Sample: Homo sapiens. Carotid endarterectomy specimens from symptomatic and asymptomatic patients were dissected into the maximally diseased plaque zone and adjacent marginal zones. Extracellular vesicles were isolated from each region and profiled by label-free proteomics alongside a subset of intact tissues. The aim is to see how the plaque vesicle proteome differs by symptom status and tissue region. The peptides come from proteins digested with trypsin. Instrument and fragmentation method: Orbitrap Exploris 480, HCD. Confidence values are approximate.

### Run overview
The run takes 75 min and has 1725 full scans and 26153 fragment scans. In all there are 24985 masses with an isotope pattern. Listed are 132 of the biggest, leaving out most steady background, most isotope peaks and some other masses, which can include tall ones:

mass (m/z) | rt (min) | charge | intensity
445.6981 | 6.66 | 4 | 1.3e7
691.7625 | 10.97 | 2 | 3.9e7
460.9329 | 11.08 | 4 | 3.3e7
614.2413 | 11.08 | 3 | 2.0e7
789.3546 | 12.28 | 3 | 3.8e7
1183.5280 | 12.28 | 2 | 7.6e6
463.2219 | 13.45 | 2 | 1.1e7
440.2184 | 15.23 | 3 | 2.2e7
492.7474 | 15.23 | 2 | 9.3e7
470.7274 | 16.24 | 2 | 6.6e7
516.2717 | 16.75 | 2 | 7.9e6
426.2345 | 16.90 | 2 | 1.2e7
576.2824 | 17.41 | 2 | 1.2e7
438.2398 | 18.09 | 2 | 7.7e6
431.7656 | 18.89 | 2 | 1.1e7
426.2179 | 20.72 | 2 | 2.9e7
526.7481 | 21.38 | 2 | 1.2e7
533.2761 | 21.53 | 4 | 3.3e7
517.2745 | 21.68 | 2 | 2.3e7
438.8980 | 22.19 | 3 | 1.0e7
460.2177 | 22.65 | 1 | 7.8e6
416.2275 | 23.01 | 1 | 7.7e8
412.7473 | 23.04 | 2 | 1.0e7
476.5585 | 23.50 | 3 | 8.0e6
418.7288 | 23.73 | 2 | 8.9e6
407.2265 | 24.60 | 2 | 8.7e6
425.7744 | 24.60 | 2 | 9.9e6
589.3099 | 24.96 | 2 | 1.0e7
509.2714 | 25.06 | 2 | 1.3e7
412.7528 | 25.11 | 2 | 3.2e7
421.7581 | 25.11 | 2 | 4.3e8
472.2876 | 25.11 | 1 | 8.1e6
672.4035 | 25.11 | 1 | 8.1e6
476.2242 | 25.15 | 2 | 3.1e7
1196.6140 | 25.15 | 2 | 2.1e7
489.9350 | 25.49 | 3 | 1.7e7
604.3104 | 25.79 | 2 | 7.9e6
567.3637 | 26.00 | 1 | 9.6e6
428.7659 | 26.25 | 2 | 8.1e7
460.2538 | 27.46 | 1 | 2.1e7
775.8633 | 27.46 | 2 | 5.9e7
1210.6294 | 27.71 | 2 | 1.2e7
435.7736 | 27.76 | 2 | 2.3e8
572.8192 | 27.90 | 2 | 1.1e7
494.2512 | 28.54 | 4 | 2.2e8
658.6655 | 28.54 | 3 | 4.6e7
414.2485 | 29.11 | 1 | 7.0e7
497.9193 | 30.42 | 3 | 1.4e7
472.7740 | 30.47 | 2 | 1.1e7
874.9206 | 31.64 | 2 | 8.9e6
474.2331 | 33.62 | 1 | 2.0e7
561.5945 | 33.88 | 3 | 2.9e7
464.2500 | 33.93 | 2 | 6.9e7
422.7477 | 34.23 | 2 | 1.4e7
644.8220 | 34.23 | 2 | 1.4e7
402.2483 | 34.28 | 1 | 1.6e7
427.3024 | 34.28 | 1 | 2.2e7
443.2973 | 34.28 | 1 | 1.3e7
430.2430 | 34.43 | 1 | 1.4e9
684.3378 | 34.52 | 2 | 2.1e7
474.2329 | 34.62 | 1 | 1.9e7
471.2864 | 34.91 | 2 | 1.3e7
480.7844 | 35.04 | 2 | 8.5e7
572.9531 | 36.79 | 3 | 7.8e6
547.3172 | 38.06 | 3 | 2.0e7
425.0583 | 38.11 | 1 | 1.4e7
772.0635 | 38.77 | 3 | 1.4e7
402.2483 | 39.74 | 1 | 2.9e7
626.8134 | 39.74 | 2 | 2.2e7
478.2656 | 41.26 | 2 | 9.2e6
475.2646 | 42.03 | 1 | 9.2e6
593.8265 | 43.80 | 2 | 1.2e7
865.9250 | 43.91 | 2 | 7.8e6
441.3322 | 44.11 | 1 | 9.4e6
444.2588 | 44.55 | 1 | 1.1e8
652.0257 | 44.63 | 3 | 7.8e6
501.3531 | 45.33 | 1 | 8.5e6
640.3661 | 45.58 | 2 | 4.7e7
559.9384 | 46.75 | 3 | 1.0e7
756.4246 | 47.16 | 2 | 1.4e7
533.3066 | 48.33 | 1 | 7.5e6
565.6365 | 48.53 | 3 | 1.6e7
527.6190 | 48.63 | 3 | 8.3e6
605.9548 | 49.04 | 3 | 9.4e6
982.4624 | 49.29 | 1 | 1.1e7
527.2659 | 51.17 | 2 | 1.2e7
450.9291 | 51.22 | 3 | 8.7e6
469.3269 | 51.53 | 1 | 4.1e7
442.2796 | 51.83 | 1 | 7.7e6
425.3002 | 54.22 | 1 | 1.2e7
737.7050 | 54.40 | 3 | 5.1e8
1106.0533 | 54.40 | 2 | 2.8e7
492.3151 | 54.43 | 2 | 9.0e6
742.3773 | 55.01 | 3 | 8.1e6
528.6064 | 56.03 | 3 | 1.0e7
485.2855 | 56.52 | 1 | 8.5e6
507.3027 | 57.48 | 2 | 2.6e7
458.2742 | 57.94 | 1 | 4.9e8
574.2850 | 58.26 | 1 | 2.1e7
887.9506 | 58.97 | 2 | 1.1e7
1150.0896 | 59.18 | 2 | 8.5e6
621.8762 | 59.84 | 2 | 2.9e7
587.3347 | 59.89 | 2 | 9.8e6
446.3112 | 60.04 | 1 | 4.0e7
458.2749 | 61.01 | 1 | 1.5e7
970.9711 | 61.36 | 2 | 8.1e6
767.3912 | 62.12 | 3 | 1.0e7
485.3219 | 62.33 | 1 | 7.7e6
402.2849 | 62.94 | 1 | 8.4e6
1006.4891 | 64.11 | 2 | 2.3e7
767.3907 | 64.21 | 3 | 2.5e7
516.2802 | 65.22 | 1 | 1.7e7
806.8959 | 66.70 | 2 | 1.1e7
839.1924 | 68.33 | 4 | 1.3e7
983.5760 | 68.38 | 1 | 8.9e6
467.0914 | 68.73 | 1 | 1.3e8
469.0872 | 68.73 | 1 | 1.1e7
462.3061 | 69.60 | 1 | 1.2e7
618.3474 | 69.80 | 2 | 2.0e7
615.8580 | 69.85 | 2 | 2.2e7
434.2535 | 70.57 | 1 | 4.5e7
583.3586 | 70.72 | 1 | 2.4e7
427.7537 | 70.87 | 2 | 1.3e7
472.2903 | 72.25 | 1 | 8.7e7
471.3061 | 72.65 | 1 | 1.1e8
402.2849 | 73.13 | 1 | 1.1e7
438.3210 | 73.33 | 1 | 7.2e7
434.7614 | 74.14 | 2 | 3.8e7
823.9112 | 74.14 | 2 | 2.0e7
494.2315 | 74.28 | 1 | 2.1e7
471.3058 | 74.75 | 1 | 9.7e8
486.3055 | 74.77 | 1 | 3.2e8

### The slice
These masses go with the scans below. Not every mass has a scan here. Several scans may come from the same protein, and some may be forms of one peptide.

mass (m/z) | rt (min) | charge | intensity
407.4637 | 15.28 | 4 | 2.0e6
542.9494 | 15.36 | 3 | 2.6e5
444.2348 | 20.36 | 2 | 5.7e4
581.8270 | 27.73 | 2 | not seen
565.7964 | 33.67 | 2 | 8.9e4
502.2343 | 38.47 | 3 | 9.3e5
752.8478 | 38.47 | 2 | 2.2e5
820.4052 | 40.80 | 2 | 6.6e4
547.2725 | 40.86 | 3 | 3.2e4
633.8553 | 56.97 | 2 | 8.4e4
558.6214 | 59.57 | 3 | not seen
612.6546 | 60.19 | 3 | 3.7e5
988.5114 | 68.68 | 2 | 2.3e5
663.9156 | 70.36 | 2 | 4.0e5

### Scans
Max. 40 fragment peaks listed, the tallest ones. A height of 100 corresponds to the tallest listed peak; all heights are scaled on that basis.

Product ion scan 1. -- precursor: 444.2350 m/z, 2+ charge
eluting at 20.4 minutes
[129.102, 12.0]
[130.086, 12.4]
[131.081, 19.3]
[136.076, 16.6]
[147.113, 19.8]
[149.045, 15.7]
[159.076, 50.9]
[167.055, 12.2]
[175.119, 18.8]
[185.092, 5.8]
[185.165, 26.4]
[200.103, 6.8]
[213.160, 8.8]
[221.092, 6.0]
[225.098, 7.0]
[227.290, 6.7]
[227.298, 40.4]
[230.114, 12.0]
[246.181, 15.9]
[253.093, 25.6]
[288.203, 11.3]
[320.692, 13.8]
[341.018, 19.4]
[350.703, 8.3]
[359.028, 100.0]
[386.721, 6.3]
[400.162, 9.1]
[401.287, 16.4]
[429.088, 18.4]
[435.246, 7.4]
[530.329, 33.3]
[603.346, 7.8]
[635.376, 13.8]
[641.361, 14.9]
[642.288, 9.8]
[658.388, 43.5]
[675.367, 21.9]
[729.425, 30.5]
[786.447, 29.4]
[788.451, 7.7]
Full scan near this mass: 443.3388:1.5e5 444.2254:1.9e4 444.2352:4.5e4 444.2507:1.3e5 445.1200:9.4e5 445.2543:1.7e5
Call: DHFLEVK
Estimated confidence: very strong, 98%
Close rivals: none close
Fragment ions: 129.102: y1-H2O+, 130.086: y1-NH3+, 147.113: y1+, 225.098: a2+, 246.181: y2+, 253.093: b2+, 386.721: y6++, 400.162: b3+, 635.376: y5+, 642.288: b5+
Further peaks fit a co-eluting peptide: TGAQELLR/2 at m/z 444.25, with 159.076: b2+, 175.119: y1+, 230.114: b3+, 288.203: y2+, 401.287: y3+, 530.329: y4+, 658.388: y5+, 729.425: y6+, 786.447: y7+

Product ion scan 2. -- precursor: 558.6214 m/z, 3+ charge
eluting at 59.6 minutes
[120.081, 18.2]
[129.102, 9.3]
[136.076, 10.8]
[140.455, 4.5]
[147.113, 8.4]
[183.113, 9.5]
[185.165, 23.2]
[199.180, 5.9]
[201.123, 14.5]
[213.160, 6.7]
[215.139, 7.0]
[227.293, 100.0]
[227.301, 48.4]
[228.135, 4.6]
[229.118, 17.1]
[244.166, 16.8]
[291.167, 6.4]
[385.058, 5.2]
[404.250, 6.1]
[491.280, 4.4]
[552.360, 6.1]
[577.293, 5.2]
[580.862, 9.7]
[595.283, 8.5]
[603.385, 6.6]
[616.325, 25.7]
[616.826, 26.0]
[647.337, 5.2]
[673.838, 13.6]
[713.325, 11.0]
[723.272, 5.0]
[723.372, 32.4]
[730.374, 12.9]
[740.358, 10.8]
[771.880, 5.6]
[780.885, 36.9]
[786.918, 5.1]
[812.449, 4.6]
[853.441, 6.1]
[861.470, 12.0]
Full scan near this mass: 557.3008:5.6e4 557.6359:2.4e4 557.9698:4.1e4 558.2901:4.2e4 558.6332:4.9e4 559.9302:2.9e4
Call: LDVDWRELNELGSK
Estimated confidence: very strong, 99%
Close rivals: none close
Fragment ions: 129.102: y1-H2O+, 147.113: y1+, 201.123: a2+, 229.118: b2+, 291.167: y3+, 404.250: y4+, 616.325: y10++, 616.826: y10++ 13C, 647.337: y6+, 673.838: y11++, 723.372: y12++, 771.880: y13-H2O++, 780.885: y13++

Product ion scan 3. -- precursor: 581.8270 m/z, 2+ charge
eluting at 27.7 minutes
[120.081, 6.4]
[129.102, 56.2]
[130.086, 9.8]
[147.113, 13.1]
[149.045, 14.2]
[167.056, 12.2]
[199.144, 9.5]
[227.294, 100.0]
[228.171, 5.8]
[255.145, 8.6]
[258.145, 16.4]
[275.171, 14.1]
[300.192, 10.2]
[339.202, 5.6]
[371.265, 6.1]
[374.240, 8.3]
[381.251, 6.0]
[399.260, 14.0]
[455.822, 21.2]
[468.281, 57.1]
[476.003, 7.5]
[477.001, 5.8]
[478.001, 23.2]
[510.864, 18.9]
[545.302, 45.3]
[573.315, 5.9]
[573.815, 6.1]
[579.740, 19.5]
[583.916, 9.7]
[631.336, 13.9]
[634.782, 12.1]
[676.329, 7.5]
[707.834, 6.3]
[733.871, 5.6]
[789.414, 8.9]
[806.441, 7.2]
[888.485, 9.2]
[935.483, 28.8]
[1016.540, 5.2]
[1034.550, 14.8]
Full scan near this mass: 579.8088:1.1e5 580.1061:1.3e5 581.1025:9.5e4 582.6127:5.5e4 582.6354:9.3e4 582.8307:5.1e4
Call: KVEGFDLVQK
Estimated confidence: very strong, 99%
Close rivals: none close
Fragment ions: 120.081: imm. F, 129.102: y1-H2O+, 130.086: y1-NH3+, 147.113: y1+, 228.171: b2+, 258.145: y2-NH3+, 275.171: y2+, 339.202: b3-H2O+, 374.240: y3+, 573.315: p-NH3++, 573.815: p-NH3++ 13C, 676.329: b6+, 789.414: b7+, 806.441: y7+, 888.485: b8+, 935.483: y8+, 1016.540: b9+, 1034.550: y9+

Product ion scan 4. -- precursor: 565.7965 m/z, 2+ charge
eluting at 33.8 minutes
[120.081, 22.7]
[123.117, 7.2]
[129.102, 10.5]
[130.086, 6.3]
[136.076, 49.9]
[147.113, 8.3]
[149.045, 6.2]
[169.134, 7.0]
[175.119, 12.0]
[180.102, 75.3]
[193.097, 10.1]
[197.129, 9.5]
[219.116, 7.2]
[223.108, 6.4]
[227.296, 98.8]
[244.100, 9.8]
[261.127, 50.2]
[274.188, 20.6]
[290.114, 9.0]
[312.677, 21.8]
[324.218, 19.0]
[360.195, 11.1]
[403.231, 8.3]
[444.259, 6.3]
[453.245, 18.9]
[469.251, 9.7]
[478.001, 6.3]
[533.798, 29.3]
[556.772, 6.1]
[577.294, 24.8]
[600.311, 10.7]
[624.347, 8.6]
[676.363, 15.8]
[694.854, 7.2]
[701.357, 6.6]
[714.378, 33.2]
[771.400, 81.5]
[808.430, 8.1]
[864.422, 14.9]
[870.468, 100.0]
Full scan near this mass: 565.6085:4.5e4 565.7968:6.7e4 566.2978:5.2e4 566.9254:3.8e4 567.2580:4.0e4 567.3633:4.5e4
Call: LM(+15.99)VGPVDEVR
Estimated confidence: very strong, 99%
Close rivals: none close
Fragment ions: 175.119: y1+, 197.129: b2-CH4SO+, 261.127: b2+, 274.188: y2+, 360.195: b3+, 403.231: y3+, 533.798: p-CH4SO++, 714.378: y6+, 771.400: y7+, 870.468: y8+

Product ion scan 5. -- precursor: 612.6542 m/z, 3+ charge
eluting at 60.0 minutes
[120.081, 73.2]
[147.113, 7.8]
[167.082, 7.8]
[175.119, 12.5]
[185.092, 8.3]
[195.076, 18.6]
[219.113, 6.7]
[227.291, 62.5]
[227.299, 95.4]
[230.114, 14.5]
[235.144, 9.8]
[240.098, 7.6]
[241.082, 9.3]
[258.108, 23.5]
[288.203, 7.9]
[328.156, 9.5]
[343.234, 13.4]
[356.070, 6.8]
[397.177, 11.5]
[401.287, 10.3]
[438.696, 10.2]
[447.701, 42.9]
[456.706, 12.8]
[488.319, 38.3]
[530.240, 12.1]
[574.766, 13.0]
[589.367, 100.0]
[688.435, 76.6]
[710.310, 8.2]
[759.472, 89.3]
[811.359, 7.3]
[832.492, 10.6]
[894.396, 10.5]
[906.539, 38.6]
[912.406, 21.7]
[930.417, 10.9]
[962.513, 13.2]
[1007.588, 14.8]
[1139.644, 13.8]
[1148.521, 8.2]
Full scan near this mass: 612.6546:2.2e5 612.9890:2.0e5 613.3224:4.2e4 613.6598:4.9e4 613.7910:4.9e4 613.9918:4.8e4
Call: QEPSQGTTTFAVTSILR
Estimated confidence: very strong, 99%
Close rivals: none close
Fragment ions: 120.081: imm. F, 167.082: internal PS-H2O, 175.119: y1+, 185.092: internal PS, 219.113: internal FA, 230.114: a2+, 240.098: b2-H2O+, 241.082: b2-NH3+, 258.108: b2+, 288.203: y2+, 401.287: y3+, 488.319: y4+, 589.367: y5+, 688.435: y6+, 710.310: b7-H2O+, 759.472: y7+, 811.359: b8-H2O+, 906.539: y8+, 912.406: b9-H2O+, 930.417: b9+, 1007.588: y9+, 1148.521: b11+

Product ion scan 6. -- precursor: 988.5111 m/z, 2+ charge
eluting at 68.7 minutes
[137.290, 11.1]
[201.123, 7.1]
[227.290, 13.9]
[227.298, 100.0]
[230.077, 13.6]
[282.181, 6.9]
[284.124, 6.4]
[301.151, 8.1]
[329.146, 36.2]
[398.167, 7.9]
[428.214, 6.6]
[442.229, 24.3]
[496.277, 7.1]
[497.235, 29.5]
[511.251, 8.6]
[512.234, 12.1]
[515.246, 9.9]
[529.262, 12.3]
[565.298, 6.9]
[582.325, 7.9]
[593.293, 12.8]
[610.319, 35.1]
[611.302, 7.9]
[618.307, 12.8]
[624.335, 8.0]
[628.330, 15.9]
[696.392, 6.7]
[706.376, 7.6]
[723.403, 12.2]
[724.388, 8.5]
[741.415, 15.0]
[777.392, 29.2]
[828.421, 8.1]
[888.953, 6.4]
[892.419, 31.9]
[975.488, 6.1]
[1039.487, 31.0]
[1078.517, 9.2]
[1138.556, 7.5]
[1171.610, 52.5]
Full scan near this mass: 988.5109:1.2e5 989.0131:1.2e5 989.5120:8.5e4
Call: ISVNN(+0.98)VLPVFDNLM(+15.99)QQK
Estimated confidence: weak, 55%
Close rivals: ISVN(+0.98)NVLPVFDNLM(+15.99)QQK, weak, 40%
Too few site-determining ions to place the modification firmly.
Fragment ions under the best match: 201.123: b2+, 282.181: b3-H2O+, 301.151: internal SVN, 329.146: internal VNN(+0.98), 428.214: internal VNN(+0.98)V, 442.229: internal NN(+0.98)VL, 511.251: b5-H2O+, 512.234: b5-NH3+, 529.262: b5+, 610.319: b6-H2O+, 611.302: b6-NH3+, 618.307: y10++, 628.330: b6+, 723.403: b7-H2O+, 724.388: y12++, 741.415: b7+, 777.392: y6+, 828.421: y7-CH4SO+, 892.419: y7+, 975.488: y8-CH4SO+, 1039.487: y8+, 1138.556: y9+, 1171.610: y10-CH4SO+

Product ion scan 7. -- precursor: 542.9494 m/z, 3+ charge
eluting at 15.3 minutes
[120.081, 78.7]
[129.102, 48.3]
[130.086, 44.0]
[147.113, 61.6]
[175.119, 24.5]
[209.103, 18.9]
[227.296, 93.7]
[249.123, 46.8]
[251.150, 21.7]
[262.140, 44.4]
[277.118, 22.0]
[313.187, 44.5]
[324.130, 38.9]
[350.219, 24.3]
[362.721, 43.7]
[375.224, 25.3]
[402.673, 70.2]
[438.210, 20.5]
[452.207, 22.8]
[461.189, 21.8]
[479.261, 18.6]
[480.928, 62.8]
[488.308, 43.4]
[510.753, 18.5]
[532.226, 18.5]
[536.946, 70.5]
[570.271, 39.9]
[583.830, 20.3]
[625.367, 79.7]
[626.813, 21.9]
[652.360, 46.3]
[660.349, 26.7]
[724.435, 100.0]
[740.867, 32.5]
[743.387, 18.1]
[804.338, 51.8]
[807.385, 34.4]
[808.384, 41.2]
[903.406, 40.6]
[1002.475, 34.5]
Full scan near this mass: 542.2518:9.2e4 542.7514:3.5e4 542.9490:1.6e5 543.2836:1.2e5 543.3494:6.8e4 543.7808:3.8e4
Call: ADHHATNGVVHLIDK
Estimated confidence: very strong, 99%
Close rivals: none close
Fragment ions: 129.102: y1-H2O+, 130.086: y1-NH3+, 147.113: y1+, 209.103: internal HA, 251.150: internal HL, 262.140: y2+, 313.187: y5++, 324.130: b3+, 350.219: internal VHL, 362.721: y6++, 375.224: y3+, 402.673: b8++, 452.207: b9++, 461.189: b4+, 479.261: internal HLID, 480.928: y13+++, 488.308: y4+, 532.226: b5+, 536.946: p-H2O+++, 570.271: b11++, 583.830: y11++, 625.367: y5+, 626.813: b12++, 652.360: y12++, 724.435: y6+, 740.867: b14++, 804.338: b8+, 903.406: b9+, 1002.475: b10+

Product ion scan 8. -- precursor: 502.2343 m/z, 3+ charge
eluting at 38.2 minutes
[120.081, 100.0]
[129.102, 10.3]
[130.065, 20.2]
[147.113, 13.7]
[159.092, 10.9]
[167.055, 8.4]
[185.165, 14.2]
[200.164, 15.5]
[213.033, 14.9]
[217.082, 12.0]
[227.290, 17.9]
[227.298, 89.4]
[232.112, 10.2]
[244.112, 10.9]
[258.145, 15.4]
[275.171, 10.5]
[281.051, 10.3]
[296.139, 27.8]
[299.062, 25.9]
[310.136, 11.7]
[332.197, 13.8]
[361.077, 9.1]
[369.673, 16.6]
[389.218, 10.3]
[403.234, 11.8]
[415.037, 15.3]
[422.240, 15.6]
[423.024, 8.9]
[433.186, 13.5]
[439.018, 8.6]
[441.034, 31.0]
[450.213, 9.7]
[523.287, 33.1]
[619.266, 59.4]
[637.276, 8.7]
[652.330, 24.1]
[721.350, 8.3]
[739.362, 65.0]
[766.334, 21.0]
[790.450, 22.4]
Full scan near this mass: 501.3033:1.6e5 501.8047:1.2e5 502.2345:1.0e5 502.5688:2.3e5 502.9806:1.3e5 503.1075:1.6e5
Call: M(+15.99)REWFSETFQK
Estimated confidence: very strong, 99%
Close rivals: none close
Fragment ions: 120.081: imm. F, 129.102: y1-H2O+, 147.113: y1+, 159.092: imm. W, 217.082: internal SE, 258.145: y2-NH3+, 275.171: y2+, 310.136: b4++, 422.240: y3+, 433.186: b3+, 523.287: y4+, 619.266: b4+, 652.330: y5+, 721.350: y6-H2O+, 739.362: y6+, 766.334: b5+

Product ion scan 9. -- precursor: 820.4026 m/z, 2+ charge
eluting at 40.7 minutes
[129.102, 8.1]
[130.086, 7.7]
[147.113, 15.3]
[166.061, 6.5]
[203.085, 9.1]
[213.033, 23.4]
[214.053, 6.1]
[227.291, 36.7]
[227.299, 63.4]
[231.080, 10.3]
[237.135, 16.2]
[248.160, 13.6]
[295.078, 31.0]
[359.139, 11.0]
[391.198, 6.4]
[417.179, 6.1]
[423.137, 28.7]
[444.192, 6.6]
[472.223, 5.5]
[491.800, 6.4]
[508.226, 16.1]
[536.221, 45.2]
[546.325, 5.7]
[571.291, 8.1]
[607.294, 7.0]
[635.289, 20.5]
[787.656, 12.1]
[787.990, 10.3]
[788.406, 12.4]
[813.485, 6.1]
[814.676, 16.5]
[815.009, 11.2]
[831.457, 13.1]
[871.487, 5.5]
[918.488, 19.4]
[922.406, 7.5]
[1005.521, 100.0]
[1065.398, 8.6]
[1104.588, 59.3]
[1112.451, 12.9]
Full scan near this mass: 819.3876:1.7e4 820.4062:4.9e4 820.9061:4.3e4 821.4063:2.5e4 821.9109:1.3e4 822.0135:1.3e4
Call: M(+15.99)M(+15.99)QLVSSGVENALTK
Estimated confidence: very strong, 99%
Close rivals: none close
Fragment ions: 129.102: y1-H2O+, 130.086: y1-NH3+, 147.113: y1+, 231.080: b2-CH4SO+, 248.160: y2+, 295.078: b2+, 359.139: b3-CH4SO+, 423.137: b3+, 472.223: b4-CH4SO+, 508.226: a4+, 536.221: b4+, 546.325: y5+, 571.291: b5-CH4SO+, 607.294: a5+, 635.289: b5+, 788.406: p-CH4SO++, 831.457: y8+, 918.488: y9+, 1005.521: y10+, 1104.588: y11+

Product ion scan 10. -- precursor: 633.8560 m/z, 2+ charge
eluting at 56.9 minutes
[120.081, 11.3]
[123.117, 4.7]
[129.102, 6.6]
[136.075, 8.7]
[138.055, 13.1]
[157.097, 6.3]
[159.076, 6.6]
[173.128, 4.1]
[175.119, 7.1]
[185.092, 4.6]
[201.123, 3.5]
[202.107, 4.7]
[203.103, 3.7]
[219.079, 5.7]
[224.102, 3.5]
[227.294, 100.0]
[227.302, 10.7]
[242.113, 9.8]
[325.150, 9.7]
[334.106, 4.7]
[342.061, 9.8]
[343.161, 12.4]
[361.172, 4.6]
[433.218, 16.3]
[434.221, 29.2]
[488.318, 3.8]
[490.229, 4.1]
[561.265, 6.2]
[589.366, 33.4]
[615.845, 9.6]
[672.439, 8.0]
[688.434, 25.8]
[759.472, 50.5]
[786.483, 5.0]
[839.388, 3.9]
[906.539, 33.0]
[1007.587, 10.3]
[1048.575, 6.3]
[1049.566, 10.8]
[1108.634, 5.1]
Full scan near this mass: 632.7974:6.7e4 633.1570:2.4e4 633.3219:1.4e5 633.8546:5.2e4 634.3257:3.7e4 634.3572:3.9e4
Relative to scan 5, this peptide measures about 569.24 Da lighter. Recurring here: scan 5's y1+, y4+, y5+, y6+, y7+, y8+ and y9+. Moved by the same mass: that scan's b9+ to 361.172 (b4+ here).
Call: GTTTFAVTSILR
Estimated confidence: very strong, 99%
Close rivals: none close
Fragment ions: 120.081: imm. F, 159.076: b2+, 173.128: internal VT-CO, 175.119: y1+, 185.092: internal TT-H2O, 201.123: internal VT, 203.103: internal TT, 242.113: b3-H2O+, 343.161: b4-H2O+, 361.172: b4+, 488.318: y4+, 490.229: b5-H2O+, 561.265: b6-H2O+, 589.366: y5+, 688.434: y6+, 759.472: y7+, 906.539: y8+, 1007.587: y9+, 1108.634: y10+

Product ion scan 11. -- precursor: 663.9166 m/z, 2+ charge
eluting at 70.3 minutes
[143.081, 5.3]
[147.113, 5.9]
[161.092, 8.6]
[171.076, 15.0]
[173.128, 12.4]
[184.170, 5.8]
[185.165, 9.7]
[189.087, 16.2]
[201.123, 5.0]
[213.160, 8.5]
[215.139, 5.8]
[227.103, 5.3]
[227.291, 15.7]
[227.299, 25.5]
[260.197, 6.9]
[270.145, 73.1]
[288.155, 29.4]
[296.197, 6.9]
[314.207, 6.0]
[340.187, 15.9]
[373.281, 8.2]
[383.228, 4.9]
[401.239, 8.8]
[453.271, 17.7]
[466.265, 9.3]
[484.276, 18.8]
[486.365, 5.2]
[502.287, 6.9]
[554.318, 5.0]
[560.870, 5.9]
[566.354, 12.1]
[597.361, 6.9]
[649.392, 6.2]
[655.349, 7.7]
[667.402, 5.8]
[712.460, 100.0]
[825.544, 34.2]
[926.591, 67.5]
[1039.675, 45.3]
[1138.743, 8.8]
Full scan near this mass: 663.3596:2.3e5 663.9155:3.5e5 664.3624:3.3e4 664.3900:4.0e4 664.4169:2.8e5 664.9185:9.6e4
Call: STVLTIPEIIIK
Estimated confidence: very strong, 99%
Close rivals: none close
Fragment ions: 147.113: y1+, 161.092: a2+, 171.076: b2-H2O+, 173.128: internal TV-CO, 185.165: internal VL-CO, 189.087: b2+, 201.123: internal TV, 213.160: internal VL, 215.139: internal LT, 227.103: internal PE, 260.197: y2+, 270.145: b3-H2O+, 288.155: b3+, 296.197: internal TVL-H2O, 314.207: internal TVL, 340.187: internal IPE, 373.281: y3+, 383.228: b4-H2O+, 401.239: b4+, 453.271: internal IPEI, 484.276: b5-H2O+, 486.365: y4+, 502.287: b5+, 560.870: y10-H2O++, 566.354: internal PEIII, 597.361: b6-H2O+, 712.460: y6+, 825.544: y7+, 926.591: y8+, 1039.675: y9+, 1138.743: y10+

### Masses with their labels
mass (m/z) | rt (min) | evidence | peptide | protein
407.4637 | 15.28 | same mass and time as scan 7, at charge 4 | ADHHATNGVVHLIDK | TGFBI
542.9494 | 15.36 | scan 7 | ADHHATNGVVHLIDK | TGFBI
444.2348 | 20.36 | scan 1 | DHFLEVK | CEMIP
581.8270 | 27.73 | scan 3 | KVEGFDLVQK | PLIN2
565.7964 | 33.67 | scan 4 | LM(+15.99)VGPVDEVR | CTSD
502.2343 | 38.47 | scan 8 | M(+15.99)REWFSETFQK | APOC1
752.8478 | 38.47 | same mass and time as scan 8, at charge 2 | M(+15.99)REWFSETFQK | APOC1
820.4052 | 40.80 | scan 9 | M(+15.99)M(+15.99)QLVSSGVENALTK | PLIN2
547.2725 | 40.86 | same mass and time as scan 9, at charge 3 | M(+15.99)M(+15.99)QLVSSGVENALTK | PLIN2
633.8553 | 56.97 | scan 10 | GTTTFAVTSILR | IGHA1
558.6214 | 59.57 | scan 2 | LDVDWRELNELGSK | C2
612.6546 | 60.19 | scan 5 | QEPSQGTTTFAVTSILR | IGHA1
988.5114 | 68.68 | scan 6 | ISVNN(+0.98)VLPVFDNLM(+15.99)QQK (site uncertain) | CTSD
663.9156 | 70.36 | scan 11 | STVLTIPEIIIK | F13A1

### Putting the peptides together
- Scans 3 and 9: 2 peptides of Perilipin-2 (PLIN2, Q99541). These scans cover residues 168-182 and 204-213 of its 437 residues.
- Scans 4 and 6: 2 peptides of Cathepsin D (CTSD, P07339). These scans cover residues 206-222 and 300-309 of its 412 residues.
- Scans 5 and 10: 2 peptides of Immunoglobulin heavy constant alpha 1 (IGHA1, P01876). These scans cover residues 283-299 of its 398 residues.